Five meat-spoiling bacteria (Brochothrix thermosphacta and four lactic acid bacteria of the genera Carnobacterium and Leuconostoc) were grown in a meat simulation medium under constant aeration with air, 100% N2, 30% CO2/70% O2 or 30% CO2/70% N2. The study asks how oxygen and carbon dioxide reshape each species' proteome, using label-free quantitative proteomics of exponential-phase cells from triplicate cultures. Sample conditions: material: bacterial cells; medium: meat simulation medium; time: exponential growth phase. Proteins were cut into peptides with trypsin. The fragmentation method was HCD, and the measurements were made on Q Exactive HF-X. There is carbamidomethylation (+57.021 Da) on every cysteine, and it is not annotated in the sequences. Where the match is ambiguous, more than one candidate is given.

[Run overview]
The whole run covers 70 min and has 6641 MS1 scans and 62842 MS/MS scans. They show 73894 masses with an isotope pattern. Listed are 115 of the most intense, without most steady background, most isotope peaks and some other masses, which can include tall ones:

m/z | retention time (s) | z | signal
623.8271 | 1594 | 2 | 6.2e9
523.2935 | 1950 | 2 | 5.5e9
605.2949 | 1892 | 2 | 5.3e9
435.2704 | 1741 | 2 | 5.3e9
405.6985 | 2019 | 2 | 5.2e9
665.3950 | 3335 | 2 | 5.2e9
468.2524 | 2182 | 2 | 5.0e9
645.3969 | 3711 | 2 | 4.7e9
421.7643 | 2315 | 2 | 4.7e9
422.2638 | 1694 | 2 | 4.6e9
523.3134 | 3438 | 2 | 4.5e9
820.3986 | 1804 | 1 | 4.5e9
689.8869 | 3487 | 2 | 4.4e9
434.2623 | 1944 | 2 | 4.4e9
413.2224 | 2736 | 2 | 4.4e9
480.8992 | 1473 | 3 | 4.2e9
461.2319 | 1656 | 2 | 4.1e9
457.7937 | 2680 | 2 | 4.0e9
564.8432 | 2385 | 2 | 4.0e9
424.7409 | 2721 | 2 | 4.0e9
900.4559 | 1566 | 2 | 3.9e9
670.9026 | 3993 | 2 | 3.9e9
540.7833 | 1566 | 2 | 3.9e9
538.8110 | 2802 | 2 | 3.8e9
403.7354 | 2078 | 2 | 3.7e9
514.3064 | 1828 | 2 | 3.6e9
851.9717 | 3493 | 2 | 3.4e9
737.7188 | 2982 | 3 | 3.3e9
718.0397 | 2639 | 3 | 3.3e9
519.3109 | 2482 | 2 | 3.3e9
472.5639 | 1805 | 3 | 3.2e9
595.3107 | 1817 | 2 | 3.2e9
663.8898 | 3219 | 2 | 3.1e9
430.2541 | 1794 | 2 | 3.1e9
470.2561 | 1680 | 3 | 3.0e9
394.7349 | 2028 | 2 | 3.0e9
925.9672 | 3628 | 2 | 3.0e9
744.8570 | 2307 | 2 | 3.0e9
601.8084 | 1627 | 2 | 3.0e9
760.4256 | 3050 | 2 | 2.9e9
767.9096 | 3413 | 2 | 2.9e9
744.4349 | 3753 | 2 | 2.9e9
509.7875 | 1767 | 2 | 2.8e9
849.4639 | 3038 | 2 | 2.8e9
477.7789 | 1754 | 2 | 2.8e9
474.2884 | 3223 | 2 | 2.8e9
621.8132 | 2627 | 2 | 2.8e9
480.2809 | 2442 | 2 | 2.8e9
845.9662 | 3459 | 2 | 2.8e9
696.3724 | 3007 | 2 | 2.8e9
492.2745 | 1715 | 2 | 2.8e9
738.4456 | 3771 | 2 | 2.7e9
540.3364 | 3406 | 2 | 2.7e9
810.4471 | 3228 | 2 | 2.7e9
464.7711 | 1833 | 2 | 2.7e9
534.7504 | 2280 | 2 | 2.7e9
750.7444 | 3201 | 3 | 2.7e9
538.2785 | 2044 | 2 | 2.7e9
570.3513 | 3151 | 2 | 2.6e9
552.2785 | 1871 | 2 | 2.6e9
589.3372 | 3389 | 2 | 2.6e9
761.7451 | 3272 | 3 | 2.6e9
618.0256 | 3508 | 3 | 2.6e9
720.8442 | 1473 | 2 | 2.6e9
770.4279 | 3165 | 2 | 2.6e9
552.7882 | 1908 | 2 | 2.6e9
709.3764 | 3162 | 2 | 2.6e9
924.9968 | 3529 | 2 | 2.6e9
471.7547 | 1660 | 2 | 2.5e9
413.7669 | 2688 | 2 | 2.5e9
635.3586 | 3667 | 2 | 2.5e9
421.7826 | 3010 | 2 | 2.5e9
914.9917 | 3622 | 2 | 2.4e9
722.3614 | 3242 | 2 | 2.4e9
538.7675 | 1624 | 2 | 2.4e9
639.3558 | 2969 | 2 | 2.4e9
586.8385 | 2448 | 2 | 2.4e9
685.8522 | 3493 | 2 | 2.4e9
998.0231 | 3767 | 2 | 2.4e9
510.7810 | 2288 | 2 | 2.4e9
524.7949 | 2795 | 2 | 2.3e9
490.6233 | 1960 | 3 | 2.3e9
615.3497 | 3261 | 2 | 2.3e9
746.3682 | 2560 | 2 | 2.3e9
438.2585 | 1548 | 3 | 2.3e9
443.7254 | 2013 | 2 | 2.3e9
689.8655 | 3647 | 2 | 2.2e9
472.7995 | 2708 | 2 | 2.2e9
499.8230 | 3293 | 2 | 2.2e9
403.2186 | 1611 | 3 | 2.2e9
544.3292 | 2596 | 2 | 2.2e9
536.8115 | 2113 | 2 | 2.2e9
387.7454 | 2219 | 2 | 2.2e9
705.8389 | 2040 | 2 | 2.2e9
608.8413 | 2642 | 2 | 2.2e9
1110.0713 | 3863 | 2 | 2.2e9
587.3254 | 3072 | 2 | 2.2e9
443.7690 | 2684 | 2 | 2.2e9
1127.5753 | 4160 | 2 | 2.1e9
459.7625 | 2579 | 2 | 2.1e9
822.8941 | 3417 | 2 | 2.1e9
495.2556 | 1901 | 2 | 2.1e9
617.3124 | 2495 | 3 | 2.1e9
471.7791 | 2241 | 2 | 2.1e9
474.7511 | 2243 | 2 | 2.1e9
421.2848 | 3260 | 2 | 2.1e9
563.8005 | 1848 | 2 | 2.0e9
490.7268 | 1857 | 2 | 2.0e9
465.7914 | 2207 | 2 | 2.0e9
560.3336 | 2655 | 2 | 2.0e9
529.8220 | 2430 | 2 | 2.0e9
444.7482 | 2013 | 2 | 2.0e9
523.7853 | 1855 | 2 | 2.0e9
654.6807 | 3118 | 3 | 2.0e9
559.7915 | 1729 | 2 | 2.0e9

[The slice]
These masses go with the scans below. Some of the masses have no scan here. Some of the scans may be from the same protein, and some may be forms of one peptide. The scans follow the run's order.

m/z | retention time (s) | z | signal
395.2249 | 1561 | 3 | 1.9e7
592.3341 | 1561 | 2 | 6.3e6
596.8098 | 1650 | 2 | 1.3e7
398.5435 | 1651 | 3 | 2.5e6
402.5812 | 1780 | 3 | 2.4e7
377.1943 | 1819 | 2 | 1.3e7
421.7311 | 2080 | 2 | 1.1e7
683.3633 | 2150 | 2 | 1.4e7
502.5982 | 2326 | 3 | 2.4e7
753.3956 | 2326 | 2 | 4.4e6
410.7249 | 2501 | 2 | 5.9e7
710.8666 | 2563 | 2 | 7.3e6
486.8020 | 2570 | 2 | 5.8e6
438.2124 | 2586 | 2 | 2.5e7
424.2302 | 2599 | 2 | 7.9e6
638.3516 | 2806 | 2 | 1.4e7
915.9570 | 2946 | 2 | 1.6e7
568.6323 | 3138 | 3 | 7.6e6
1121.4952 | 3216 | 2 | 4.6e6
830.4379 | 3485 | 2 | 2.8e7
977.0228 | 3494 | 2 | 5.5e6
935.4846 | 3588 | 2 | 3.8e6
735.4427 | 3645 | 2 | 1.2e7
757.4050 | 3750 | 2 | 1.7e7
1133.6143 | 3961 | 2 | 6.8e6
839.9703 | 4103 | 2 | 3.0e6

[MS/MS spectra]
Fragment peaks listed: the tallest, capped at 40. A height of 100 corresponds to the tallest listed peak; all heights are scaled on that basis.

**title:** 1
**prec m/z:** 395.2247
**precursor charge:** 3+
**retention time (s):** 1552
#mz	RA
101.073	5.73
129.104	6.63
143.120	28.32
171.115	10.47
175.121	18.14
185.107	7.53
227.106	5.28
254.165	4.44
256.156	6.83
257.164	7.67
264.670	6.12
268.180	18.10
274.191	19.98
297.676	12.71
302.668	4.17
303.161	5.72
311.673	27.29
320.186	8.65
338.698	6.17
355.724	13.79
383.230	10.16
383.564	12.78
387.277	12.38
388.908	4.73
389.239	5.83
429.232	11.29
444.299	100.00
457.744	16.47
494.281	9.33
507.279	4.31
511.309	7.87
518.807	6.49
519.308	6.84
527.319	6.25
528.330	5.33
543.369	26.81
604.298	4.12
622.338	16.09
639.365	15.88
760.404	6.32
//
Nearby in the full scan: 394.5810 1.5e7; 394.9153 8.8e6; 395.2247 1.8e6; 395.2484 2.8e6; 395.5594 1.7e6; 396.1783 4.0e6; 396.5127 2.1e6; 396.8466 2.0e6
Leading candidate: GIVGPSEGSKPR
Confidence in the match: good
From: DNA translocase FtsK (RAK27_06535, A0AAW9JNW0)
Fragment ions:
y1 175.121
y7 760.404
y8(2+) 429.232
y9(2+) 457.744
y10(2+) 507.279
b2 171.115
y2-18 254.165
a2 143.120
Probably co-isolated: KRPEQVGIVR/3 at m/z 394.58, with y2 274.191, y3 387.277, y4 444.299, b4 511.309, y5 543.369, b5 639.365

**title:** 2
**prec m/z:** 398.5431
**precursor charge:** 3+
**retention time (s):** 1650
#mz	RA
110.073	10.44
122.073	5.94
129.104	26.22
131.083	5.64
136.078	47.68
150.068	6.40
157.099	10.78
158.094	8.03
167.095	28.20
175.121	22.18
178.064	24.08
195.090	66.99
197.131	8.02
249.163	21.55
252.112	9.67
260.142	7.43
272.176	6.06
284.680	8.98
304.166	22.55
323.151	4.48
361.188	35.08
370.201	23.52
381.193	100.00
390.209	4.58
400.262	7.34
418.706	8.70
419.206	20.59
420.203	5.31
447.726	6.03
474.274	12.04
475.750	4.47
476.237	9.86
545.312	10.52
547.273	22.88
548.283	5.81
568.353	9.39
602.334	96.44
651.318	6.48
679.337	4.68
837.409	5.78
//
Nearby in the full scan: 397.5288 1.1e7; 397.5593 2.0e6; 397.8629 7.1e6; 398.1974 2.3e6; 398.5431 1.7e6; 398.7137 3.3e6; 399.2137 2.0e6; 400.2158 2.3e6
Leading candidate: NAIDKSEYPR with an M+1 precursor
Confidence in the match: good
From: Glutamate decarboxylase (RAK27_01765, A0AAW9K1S3)
Fragment ions:
y1 175.121
y2 272.176
y5 651.318
y6(2+) 390.209
y7(2+) 447.726
a2 158.094
imm(Y) 136.078

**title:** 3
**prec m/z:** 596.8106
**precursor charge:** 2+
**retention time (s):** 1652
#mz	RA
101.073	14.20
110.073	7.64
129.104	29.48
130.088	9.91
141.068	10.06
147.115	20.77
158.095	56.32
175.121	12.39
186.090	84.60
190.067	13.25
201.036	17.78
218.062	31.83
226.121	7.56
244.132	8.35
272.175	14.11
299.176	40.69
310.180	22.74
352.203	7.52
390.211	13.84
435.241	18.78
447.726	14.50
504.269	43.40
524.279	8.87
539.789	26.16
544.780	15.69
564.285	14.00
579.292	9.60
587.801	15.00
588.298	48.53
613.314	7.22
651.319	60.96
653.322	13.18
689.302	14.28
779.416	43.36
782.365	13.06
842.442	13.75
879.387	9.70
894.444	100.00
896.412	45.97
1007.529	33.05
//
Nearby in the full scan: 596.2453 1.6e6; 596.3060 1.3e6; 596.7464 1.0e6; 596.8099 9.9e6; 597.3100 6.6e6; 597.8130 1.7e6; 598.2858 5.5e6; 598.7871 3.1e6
Leading candidate: NAIDKSEYPR
Confidence in the match: firm
From: Glutamate decarboxylase (RAK27_01765, A0AAW9K1S3)
Fragment ions:
y1 175.121
y2 272.175
y3 435.241
y4 564.285
y5 651.319
y6 779.416
y6(2+) 390.211
y7 894.444
y7(2+) 447.726
y8 1007.529
y8(2+) 504.269
y9(2+) 539.789
b2 186.090
b3 299.176
a2 158.095
precursor-18(2+) 587.801
precursor-17(2+) 588.298
int(DK) 244.132

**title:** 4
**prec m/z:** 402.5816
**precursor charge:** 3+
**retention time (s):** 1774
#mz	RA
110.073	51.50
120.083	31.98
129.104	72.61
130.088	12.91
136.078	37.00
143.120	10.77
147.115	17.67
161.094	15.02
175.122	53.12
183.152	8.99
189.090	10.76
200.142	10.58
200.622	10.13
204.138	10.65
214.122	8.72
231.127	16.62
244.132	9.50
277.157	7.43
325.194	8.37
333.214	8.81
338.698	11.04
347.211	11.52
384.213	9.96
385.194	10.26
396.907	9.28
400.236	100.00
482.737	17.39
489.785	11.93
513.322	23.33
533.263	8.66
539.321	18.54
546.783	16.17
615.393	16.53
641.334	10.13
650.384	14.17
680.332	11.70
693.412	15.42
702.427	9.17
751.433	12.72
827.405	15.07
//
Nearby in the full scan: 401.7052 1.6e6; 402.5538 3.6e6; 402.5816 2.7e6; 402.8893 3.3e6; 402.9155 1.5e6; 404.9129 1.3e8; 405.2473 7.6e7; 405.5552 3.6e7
Leading candidate: KVNITHLPQR
Confidence in the match: firm
From: DNA translocase FtsK (RAK27_06535, A0AAW9JNW0)
Fragment ions:
y1 175.122
y3 400.236
y3(2+) 200.622
y4 513.322
y5 650.384
y6 751.433
y8(2+) 489.785
y9(2+) 539.321
b6 693.412
b6(2+) 347.211
b3-17 325.194
b6-17(2+) 338.698
precursor-17(3+) 396.907
int(VN) 214.122
imm(H) 110.073

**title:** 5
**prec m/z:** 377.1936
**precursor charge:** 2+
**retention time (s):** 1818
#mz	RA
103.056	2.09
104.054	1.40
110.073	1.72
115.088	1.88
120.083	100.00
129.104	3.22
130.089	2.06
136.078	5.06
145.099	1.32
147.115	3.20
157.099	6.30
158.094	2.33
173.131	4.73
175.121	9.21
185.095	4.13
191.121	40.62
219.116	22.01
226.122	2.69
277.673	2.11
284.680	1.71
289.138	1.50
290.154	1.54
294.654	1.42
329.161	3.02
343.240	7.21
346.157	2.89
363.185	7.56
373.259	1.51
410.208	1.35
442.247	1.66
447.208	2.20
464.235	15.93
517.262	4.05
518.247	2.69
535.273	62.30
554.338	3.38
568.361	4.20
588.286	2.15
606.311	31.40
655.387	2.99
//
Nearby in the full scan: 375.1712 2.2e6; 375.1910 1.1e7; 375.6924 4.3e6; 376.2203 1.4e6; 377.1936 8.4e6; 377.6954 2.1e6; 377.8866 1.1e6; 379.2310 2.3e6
Leading candidate: FAATGMR
Confidence in the match: firm
From: DNA translocase FtsK (RAK27_06535, A0AAW9JNW0)
Fragment ions:
y1 175.121
y3 363.185
y4 464.235
y5 535.273
y6 606.311
b2 219.116
b3 290.154
y1-17 158.094
y2-17 289.138
y3-17 346.157
y4-17 447.208
y5-18 517.262
y5-17 518.247
y6-18(2+) 294.654
a2 191.121
imm(M) 104.054
imm(F) 120.083

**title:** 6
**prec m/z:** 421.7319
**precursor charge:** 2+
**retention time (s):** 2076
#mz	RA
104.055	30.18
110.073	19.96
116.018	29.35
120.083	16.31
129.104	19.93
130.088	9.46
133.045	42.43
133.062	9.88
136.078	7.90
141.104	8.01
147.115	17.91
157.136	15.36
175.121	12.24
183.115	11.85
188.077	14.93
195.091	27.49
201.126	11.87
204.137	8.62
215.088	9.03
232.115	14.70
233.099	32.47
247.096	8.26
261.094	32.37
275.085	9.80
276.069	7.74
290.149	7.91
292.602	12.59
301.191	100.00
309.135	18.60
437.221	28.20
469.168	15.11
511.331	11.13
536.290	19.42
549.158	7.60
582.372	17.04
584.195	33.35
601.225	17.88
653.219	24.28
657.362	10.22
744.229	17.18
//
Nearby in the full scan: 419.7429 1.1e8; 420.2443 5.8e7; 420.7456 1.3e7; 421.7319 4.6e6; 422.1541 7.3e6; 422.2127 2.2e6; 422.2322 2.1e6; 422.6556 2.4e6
Leading candidate: MEAPIPGK
Confidence in the match: firm
From: DNA translocase FtsK (RAK27_06535, A0AAW9JNW0)
Fragment ions:
y1 147.115
y2 204.137
y3 301.191
y5 511.331
y6 582.372
b2 261.094
y1-18 129.104
y1-17 130.088
a2 233.099
imm(M) 104.055

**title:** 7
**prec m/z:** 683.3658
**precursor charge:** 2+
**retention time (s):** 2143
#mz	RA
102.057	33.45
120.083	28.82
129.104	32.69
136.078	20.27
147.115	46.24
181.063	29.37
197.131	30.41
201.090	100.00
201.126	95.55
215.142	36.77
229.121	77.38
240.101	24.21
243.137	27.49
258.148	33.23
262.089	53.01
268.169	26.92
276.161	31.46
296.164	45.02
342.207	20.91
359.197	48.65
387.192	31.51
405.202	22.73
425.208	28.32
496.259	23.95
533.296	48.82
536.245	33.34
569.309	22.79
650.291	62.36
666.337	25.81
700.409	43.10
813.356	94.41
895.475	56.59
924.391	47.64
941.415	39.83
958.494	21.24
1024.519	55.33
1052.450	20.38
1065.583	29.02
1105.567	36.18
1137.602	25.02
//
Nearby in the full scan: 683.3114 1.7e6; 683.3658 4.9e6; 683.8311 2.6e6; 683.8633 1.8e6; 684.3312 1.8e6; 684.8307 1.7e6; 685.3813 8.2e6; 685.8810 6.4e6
Leading candidate: DIIEGQTIHPDK
Confidence in the match: firm
From: DNA translocase FtsK (RAK27_06535, A0AAW9JNW0)
Fragment ions:
y1 147.115
y3 359.197
y4 496.259
y8 895.475
y9 1024.519
y10 1137.602
y10(2+) 569.309
b2 229.121
b3 342.207
y1-18 129.104
a2 201.126
imm(E) 102.057

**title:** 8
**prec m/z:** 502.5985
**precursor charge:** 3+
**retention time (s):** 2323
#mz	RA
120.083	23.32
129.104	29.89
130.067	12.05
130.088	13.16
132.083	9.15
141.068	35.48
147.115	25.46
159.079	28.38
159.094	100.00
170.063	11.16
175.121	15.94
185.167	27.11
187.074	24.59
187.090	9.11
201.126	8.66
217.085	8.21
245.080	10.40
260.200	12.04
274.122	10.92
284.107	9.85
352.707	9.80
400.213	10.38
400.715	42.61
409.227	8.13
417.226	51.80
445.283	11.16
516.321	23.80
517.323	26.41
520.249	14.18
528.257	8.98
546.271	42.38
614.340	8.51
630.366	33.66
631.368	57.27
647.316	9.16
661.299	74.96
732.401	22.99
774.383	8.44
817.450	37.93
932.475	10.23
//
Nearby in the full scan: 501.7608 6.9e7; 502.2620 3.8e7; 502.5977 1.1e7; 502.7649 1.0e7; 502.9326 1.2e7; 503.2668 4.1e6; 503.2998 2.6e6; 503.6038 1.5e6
Leading candidate: LVKDEFLDEGNAR
Confidence in the match: firm
From: Glutamate decarboxylase (RAK27_01765, A0AAW9K1S3)
Fragment ions:
y1 175.121
y4 417.226
y5 546.271
y6 661.299
y7 774.383
y11(2+) 647.316
b6 732.401
y5-18 528.257
a2 185.167
int(KDEF) 520.249
imm(F) 120.083

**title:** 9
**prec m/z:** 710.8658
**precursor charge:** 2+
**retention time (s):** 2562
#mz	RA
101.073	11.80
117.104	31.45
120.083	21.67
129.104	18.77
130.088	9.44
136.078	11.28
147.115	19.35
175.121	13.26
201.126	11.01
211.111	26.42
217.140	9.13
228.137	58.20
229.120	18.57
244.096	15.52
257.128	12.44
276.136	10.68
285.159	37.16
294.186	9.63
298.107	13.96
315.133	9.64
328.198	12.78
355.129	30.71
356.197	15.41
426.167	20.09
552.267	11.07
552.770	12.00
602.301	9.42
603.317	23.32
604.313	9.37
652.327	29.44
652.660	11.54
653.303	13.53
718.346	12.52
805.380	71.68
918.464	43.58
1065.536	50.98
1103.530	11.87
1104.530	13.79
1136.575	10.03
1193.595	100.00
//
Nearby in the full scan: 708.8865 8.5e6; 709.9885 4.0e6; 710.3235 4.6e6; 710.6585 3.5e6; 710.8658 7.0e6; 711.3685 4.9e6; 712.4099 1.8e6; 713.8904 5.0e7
Leading candidate: VQGAFISDAEVER
Confidence in the match: firm
From: DNA translocase FtsK (RAK27_06535, A0AAW9JNW0)
Fragment ions:
y1 175.121
y5 603.317
y6 718.346
y7 805.380
y8 918.464
y9 1065.536
y10 1136.575
y11 1193.595
b2 228.137
b3 285.159
b4 356.197
y12-18(2+) 652.327
b2-17 211.111
int(IS) 201.126
int(EV) 229.120
int(QGA) 257.128
int(GAF) 276.136
imm(Q) 101.073
imm(F) 120.083

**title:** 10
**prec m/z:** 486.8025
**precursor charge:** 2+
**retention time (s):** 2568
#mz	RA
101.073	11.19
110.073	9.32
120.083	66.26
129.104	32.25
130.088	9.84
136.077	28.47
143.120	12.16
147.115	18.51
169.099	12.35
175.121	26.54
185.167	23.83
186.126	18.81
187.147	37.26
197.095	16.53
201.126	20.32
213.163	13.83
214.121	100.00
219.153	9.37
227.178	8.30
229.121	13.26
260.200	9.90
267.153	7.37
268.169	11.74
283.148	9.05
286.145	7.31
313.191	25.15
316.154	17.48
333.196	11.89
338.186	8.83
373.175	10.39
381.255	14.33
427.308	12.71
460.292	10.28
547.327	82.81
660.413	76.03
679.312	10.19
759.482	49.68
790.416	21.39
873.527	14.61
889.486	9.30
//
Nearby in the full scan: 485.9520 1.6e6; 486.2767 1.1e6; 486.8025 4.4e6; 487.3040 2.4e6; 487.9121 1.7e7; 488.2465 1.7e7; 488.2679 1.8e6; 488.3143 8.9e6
Leading candidate: VNVISATIR
Confidence in the match: firm
From: DNA translocase FtsK (RAK27_06535, A0AAW9JNW0)
Fragment ions:
y1 175.121
y4 460.292
y5 547.327
y6 660.413
y7 759.482
y8 873.527
b2 214.121
b3 313.191
b2-17 197.095
a2 186.126
int(VI-28) 185.167
int(IS) 201.126
int(VI) 213.163

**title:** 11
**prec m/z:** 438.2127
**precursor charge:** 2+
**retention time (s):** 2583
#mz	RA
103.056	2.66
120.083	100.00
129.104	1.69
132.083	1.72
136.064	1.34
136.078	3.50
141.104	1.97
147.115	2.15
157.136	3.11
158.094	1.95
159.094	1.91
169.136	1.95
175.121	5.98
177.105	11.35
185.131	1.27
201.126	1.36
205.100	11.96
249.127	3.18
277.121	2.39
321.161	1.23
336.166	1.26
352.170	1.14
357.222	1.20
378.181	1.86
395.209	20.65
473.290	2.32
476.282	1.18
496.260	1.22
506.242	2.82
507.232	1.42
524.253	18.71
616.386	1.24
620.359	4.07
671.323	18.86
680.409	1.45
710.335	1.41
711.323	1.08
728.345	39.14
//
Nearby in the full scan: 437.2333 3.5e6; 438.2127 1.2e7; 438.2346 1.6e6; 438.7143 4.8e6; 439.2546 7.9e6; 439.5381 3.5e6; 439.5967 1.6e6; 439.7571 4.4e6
Leading candidate: FGFEGYR
Confidence in the match: firm
From: Glutamate decarboxylase (RAK27_01765, A0AAW9K1S3)
Fragment ions:
y1 175.121
y3 395.209
y4 524.253
y5 671.323
y5(2+) 336.166
y6 728.345
b2 205.100
b3 352.170
y1-17 158.094
y2-17 321.161
y3-17 378.181
y4-18 506.242
y4-17 507.232
y6-18 710.335
y6-17 711.323
a2 177.105
int(FE-28) 249.127
int(FE) 277.121
imm(F) 120.083
imm(Y) 136.078

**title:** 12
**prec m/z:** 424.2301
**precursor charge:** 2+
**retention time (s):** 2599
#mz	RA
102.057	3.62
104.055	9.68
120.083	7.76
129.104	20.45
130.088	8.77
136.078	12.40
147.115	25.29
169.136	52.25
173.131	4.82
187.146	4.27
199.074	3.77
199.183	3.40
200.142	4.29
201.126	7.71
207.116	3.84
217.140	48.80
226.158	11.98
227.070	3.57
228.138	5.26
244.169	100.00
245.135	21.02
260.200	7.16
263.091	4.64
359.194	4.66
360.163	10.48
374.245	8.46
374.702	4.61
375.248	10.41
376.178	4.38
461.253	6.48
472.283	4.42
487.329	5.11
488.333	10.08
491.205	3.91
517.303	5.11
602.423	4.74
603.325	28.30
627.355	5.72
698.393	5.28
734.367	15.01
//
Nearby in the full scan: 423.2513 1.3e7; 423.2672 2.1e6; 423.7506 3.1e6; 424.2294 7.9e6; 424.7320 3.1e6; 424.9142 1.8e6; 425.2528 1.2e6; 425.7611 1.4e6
Leading candidate: LMMIDPK
Confidence in the match: firm
From: DNA translocase FtsK (RAK27_06535, A0AAW9JNW0)
Fragment ions:
y1 147.115
y2 244.169
y3 359.194
y4 472.283
y5 603.325
y6 734.367
b2 245.135
b3 376.178
y1-18 129.104
y1-17 130.088
y2-18 226.158
a2 217.140
int(MM) 263.091
int(MID) 360.163
int(MMID) 491.205
imm(M) 104.055

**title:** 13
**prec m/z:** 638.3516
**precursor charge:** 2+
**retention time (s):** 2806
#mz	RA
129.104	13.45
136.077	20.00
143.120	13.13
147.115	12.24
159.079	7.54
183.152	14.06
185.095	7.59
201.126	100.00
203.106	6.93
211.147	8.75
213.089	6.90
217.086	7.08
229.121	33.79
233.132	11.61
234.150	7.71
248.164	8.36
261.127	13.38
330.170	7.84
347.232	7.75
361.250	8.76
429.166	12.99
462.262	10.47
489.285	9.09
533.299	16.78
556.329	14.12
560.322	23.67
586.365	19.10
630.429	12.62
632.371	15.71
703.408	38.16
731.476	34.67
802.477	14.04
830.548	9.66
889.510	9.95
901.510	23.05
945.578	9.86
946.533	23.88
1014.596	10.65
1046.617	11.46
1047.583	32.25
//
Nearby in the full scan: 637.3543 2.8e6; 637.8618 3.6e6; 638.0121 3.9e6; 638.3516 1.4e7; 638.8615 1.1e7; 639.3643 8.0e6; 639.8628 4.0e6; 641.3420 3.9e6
Leading candidate: DITGSVAVADLSK
Confidence in the match: firm
From: DNA translocase FtsK (RAK27_06535, A0AAW9JNW0)
Fragment ions:
y1 147.115
y2 234.150
y3 347.232
y4 462.262
y5 533.299
y6 632.371
y7 703.408
y8 802.477
y9 889.510
y10 946.533
y11 1047.583
b2 229.121
b3 330.170
y1-18 129.104
a2 201.126
int(TG) 159.079

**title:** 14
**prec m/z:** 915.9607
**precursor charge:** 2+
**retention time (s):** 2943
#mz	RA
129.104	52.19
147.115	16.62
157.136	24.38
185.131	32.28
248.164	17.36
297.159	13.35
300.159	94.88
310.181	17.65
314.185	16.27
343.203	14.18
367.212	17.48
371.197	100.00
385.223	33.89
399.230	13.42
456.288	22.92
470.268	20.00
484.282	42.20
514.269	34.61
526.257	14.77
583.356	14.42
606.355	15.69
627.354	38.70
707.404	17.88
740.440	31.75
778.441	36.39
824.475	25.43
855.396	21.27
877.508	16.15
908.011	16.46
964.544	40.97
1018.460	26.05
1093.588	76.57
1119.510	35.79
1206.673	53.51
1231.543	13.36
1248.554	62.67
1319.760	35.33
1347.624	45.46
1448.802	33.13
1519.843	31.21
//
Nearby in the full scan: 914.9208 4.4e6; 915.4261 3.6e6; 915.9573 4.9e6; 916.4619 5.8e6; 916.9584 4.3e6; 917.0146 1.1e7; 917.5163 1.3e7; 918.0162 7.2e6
Leading candidate: ALDALVETYNSQTDYK
Confidence in the match: good
From: Glutamate decarboxylase (RAK27_01765, A0AAW9K1S3)
Fragment ions:
y1 147.115
y2 310.181
y4 526.257
y7 855.396
y8 1018.460
y9 1119.510
y10 1248.554
y11 1347.624
b2 185.131
b3 300.159
b4 371.197
b5 484.282
b6 583.356
y1-18 129.104
a2 157.136
a4 343.203
a5 456.288
int(DALV) 399.230

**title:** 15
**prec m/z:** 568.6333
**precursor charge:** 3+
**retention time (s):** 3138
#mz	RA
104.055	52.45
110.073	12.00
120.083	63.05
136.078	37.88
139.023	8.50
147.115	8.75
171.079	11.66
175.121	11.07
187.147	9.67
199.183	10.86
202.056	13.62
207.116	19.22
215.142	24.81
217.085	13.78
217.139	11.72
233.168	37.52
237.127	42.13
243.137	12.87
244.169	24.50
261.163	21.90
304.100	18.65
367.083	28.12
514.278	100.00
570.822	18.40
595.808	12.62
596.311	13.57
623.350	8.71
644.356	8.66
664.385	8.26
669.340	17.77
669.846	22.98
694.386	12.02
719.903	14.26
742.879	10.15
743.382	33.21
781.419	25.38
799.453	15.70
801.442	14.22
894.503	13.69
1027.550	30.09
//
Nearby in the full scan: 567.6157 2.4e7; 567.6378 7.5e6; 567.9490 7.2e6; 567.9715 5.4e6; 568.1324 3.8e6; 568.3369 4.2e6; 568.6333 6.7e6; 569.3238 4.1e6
Leading candidate: GDMLFLPMGENKPVR
Confidence in the match: good
From: DNA translocase FtsK (RAK27_06535, A0AAW9JNW0)
Fragment ions:
y1 175.121
y7 799.453
y9 1027.550
y9(2+) 514.278
y10(2+) 570.822
y11(2+) 644.356
b3 304.100
imm(M) 104.055
imm(F) 120.083

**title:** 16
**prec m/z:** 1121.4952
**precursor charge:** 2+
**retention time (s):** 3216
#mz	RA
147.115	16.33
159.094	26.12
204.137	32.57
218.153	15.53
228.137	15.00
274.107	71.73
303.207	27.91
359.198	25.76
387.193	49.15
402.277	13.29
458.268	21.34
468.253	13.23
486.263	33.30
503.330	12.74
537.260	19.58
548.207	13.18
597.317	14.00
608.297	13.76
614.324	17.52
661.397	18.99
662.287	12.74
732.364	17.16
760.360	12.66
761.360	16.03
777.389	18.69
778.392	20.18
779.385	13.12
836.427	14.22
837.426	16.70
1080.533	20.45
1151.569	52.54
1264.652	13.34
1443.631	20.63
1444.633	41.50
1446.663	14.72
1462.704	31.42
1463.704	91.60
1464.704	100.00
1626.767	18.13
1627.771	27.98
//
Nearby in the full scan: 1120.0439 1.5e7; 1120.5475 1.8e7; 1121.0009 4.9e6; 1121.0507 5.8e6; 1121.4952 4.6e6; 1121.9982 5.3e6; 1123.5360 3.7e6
Leading candidate: SYTGTSTVGSSEACMLAGMAMK with an M+2 precursor
Confidence in the match: tentative
From: Glutamate decarboxylase (RAK27_01765, A0AAW9K1S3), if the peptide is right
Fragment ions:
y1 147.115
y5 537.260
y6 608.297
y14 1443.631
y14 M+1 1444.633

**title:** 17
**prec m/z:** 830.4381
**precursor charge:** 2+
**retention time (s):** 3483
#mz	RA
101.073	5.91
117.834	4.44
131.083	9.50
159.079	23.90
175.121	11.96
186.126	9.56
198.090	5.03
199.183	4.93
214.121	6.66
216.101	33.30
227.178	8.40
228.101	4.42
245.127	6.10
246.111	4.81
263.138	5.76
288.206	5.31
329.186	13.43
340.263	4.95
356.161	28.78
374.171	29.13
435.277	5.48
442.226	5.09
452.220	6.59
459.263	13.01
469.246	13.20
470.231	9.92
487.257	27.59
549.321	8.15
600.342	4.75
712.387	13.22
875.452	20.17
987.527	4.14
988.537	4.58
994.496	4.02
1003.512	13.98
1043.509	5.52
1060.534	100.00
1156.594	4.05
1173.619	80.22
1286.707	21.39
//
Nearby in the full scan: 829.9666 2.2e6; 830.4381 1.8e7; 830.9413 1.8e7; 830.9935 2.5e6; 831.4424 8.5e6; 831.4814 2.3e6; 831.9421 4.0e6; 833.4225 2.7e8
Leading candidate: SASQIIGQYYNFLR
Confidence in the match: firm
From: Glutamate decarboxylase (RAK27_01765, A0AAW9K1S3)
Fragment ions:
y1 175.121
y2 288.206
y3 435.277
y4 549.321
y5 712.387
y6 875.452
y7 1003.512
y8 1060.534
y9 1173.619
y10 1286.707
b2 159.079
b3 246.111
b4 374.171
b5 487.257
b6 600.342
y8-17 1043.509
y9-17 1156.594
b3-18 228.101
b4-18 356.161
b5-18 469.246
b5-17 470.231
a2 131.083
a5 459.263
int(SQ-18) 198.090
int(II-28) 199.183
int(SQ) 216.101
int(II) 227.178
int(SQI) 329.186
imm(Q) 101.073

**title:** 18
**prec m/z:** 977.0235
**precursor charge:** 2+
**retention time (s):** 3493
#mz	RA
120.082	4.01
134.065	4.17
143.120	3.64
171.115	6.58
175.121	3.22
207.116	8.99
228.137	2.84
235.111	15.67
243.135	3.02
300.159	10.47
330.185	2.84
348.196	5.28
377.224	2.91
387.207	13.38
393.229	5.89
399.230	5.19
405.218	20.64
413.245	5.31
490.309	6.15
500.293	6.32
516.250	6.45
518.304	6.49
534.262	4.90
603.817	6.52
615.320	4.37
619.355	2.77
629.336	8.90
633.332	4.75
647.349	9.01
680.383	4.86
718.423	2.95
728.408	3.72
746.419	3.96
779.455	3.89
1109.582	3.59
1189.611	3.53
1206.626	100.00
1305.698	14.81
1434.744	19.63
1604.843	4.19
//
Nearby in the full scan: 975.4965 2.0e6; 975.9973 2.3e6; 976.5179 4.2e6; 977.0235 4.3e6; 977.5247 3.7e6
Leading candidate: SFIGIEVPNSEVSTVAFR with an M+1 precursor
Confidence in the match: firm
From: DNA translocase FtsK (RAK27_06535, A0AAW9JNW0)
Fragment ions:
y1 175.121
y3 393.229
y6 680.383
y7 779.455
y10 1109.582
y11 1206.626
y11(2+) 603.817
y12 1305.698
y13 1434.744
y15 1604.843
b2 235.111
b3 348.196
b4 405.218
b5 518.304
b6 647.349
b7 746.419
y11-17 1189.611
b3-18 330.185
b4-18 387.207
b5-18 500.293
b6-18 629.336
b7-18 728.408
a2 207.116
a4 377.224
a5 490.309
a6 619.355
a7 718.423
int(IG-28) 143.120
int(IG) 171.115
int(IE) 243.135
int(GIE) 300.159
int(GIEV) 399.230
int(IGIE) 413.245
imm(F) 120.082

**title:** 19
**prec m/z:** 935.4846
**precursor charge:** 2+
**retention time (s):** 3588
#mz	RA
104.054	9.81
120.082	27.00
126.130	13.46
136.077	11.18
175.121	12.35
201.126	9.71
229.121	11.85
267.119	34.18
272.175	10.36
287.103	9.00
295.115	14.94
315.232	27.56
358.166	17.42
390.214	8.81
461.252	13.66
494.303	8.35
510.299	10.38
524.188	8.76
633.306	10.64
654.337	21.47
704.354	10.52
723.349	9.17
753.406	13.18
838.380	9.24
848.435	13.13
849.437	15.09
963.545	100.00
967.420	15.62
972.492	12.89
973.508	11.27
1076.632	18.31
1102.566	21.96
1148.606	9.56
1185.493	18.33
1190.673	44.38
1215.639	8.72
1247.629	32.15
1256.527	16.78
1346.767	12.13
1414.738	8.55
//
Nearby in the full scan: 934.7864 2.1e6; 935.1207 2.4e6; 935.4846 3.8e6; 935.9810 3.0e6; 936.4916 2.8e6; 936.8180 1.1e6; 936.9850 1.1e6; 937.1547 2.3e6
Leading candidate: MYNDGVNLPIVCYALK
Confidence in the match: good
From: Glutamate decarboxylase (RAK27_01765, A0AAW9K1S3)
Fragment ions:
y4 494.303
y5 654.337
y6 753.406
y8 963.545
y9 1076.632
y10 1190.673
y12 1346.767
b2 295.115
b4 524.188
a2 267.119
int(NDG) 287.103
int(PIVCYA) 704.354
imm(M) 104.054
imm(Y) 136.077
Probably co-isolated: FREEAPIEFAGISVASMEDFDASQR/3 at m/z 934.78, with y1 175.121, y3 390.214, y4 461.252, b5 633.306, y6 723.349, y7 838.380, y8 967.420, b8 972.492, y10 1185.493, b11 1247.629

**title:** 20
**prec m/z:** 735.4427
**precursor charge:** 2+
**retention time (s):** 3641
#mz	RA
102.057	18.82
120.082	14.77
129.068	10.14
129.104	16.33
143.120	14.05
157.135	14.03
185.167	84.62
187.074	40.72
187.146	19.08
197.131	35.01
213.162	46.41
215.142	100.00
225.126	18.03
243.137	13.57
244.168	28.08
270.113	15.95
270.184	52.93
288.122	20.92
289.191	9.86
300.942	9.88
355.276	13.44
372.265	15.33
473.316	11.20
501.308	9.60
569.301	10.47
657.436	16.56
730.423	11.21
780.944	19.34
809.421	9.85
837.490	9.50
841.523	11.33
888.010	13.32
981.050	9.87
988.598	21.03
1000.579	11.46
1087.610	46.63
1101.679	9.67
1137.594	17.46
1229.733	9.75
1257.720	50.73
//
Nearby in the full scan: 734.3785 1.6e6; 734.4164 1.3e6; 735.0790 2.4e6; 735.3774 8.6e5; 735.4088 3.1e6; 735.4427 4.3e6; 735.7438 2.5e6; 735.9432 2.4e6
Leading candidate: IVGLSDDIALALAAK
Confidence in the match: firm
From: DNA translocase FtsK (RAK27_06535, A0AAW9JNW0)
Fragment ions:
y3 289.191
y5 473.316
y7 657.436
y10 1000.579
y11 1087.610
y13 1257.720
b2 213.162
b3 270.184
y1-18 129.104
a2 185.167
Probably co-isolated: EIGETLTTEQIFNLLEKPK/3 at m/z 735.08, with b2 243.137, y2 244.168, y3 372.265, y4 501.308, y7 841.523, y8 988.598, y9 1101.679, y10 1229.733

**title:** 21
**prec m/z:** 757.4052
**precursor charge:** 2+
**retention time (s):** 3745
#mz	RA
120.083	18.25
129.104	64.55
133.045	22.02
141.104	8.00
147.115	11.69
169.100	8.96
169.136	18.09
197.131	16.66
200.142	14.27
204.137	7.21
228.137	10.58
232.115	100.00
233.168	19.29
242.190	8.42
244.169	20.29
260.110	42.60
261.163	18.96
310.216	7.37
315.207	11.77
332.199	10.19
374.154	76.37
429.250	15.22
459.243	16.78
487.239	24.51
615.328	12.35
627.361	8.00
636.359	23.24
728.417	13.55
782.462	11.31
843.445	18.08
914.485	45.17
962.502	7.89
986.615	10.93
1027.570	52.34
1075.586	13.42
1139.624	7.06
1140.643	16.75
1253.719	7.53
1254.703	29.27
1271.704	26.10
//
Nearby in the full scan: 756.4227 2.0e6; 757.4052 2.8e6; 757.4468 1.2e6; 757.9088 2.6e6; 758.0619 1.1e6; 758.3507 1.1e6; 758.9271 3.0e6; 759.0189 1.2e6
Leading candidate: CVNILADLWNAPK
Confidence in the match: firm
From: Glutamate decarboxylase (RAK27_01765, A0AAW9K1S3)
Fragment ions:
y1 147.115
y2 244.169
y3 315.207
y4 429.250
y5 615.328
y6 728.417
y7 843.445
y8 914.485
y9 1027.570
y11 1254.703
b2 260.110
b3 374.154
b4 487.239
y1-18 129.104
a1 133.045
a2 232.115
a4 459.243
int(AP-28) 141.104
int(AP) 169.100
int(NI-28) 200.142
int(NI) 228.137

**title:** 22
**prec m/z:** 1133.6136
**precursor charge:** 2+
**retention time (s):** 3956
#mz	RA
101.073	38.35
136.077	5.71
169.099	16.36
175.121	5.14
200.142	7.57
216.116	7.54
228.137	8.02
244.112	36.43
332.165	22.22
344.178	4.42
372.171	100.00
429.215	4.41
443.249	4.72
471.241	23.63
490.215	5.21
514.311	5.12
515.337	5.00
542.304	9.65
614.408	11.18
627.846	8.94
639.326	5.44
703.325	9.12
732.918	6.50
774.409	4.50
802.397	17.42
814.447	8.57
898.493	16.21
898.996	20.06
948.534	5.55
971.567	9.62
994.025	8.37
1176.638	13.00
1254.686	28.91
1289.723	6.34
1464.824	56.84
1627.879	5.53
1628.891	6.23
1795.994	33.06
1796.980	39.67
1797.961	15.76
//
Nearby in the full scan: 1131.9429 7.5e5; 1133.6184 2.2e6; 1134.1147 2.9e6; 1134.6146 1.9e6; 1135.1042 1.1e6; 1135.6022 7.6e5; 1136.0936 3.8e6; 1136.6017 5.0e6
Leading candidate: GWQVPAYPLPADLEDVLVQR
Confidence in the match: firm
From: Glutamate decarboxylase (RAK27_01765, A0AAW9K1S3)
Fragment ions:
y1 175.121
y4 515.337
y5 614.408
y8 971.567
y11 1254.686
y11(2+) 627.846
y13 1464.824
y13(2+) 732.918
y14 1627.879
y14(2+) 814.447
y16 1795.994
y16(2+) 898.493
b2 244.112
b3 372.171
b4 471.241
b6 639.326
b7 802.397
a2 216.116
a3 344.178
a4 443.249
int(PA) 169.099
int(QV-28) 200.142
int(QV) 228.137
int(PAY) 332.165
int(PAYPL) 542.304
imm(Q) 101.073
imm(Y) 136.077
y16(2+) M+1 898.996
y14 M+1 1628.891

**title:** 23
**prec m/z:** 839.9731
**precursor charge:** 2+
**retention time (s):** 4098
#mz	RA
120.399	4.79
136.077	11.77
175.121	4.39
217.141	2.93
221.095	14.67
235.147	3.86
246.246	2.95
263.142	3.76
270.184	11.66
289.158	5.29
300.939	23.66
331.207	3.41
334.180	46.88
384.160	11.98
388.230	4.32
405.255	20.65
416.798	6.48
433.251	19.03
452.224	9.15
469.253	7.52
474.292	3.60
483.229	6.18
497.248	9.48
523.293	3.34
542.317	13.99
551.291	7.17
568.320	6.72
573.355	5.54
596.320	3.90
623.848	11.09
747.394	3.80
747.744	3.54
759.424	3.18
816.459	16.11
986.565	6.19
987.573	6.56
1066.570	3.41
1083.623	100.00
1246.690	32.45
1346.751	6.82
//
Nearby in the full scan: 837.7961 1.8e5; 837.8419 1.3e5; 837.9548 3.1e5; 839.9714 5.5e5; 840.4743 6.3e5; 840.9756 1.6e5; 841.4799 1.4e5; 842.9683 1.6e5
Leading candidate: YGLVYPGIGWVLWR
Confidence in the match: firm
From: Glutamate decarboxylase (RAK27_01765, A0AAW9K1S3)
Fragment ions:
y1 175.121
y3 474.292
y4 573.355
y6 816.459
y8 986.565
y9 1083.623
y9(2+) 542.317
y10 1246.690
y10(2+) 623.848
b2 221.095
b3 334.180
b4 433.251
b5 596.320
a4 405.255
a5 568.320
int(VY-28) 235.147
int(VY) 263.142
int(GLV) 270.184
imm(Y) 136.077
y8 M+1 987.573

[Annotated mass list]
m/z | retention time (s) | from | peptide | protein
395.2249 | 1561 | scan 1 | GIVGPSEGSKPR | DNA translocase FtsK (A0AAW9JNW0)
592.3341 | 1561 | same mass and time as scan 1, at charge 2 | GIVGPSEGSKPR | DNA translocase FtsK (A0AAW9JNW0)
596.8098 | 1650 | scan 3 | NAIDKSEYPR | Glutamate decarboxylase (A0AAW9K1S3)
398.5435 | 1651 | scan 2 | NAIDKSEYPR with an M+1 precursor | Glutamate decarboxylase (A0AAW9K1S3)
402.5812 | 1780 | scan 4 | KVNITHLPQR | DNA translocase FtsK (A0AAW9JNW0)
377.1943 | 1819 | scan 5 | FAATGMR | DNA translocase FtsK (A0AAW9JNW0)
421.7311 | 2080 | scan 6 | MEAPIPGK | DNA translocase FtsK (A0AAW9JNW0)
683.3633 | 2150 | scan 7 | DIIEGQTIHPDK | DNA translocase FtsK (A0AAW9JNW0)
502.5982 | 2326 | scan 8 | LVKDEFLDEGNAR | Glutamate decarboxylase (A0AAW9K1S3)
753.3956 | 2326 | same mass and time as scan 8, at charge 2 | LVKDEFLDEGNAR | Glutamate decarboxylase (A0AAW9K1S3)
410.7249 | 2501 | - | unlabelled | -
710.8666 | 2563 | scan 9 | VQGAFISDAEVER | DNA translocase FtsK (A0AAW9JNW0)
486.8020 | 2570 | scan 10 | VNVISATIR | DNA translocase FtsK (A0AAW9JNW0)
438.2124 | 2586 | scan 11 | FGFEGYR | Glutamate decarboxylase (A0AAW9K1S3)
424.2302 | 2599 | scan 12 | LMMIDPK | DNA translocase FtsK (A0AAW9JNW0)
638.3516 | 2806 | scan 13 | DITGSVAVADLSK | DNA translocase FtsK (A0AAW9JNW0)
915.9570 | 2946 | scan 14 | ALDALVETYNSQTDYK | Glutamate decarboxylase (A0AAW9K1S3)
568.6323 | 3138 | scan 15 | GDMLFLPMGENKPVR | DNA translocase FtsK (A0AAW9JNW0)
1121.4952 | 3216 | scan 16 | SYTGTSTVGSSEACMLAGMAMK with an M+2 precursor (uncertain) | Glutamate decarboxylase (A0AAW9K1S3), if the peptide is right
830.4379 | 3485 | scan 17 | SASQIIGQYYNFLR | Glutamate decarboxylase (A0AAW9K1S3)
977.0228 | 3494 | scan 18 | SFIGIEVPNSEVSTVAFR with an M+1 precursor | DNA translocase FtsK (A0AAW9JNW0)
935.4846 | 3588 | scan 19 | MYNDGVNLPIVCYALK | Glutamate decarboxylase (A0AAW9K1S3)
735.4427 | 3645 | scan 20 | IVGLSDDIALALAAK | DNA translocase FtsK (A0AAW9JNW0)
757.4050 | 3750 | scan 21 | CVNILADLWNAPK | Glutamate decarboxylase (A0AAW9K1S3)
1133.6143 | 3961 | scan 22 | GWQVPAYPLPADLEDVLVQR | Glutamate decarboxylase (A0AAW9K1S3)
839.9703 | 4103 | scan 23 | YGLVYPGIGWVLWR | Glutamate decarboxylase (A0AAW9K1S3)

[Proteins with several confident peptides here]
- Scans 1, 4, 5, 6, 7, 9, 10, 12, 13, 15, 18 and 20: 12 peptides of DNA translocase FtsK (RAK27_06535, A0AAW9JNW0). These scans cover residues 113-121, 370-384, 388-425, 434-446, 482-488, 530-536, 648-675 and 750-771 of its 779 residues.
- Scans 2, 3, 8, 11, 14, 17, 19, 21, 22 and 23: 9 peptides of Glutamate decarboxylase (RAK27_01765, A0AAW9K1S3). These scans cover residues 46-58, 84-93, 101-113, 224-239, 279-292, 322-342, 367-382 and 402-421 of its 467 residues. Scan 16 may belong here too.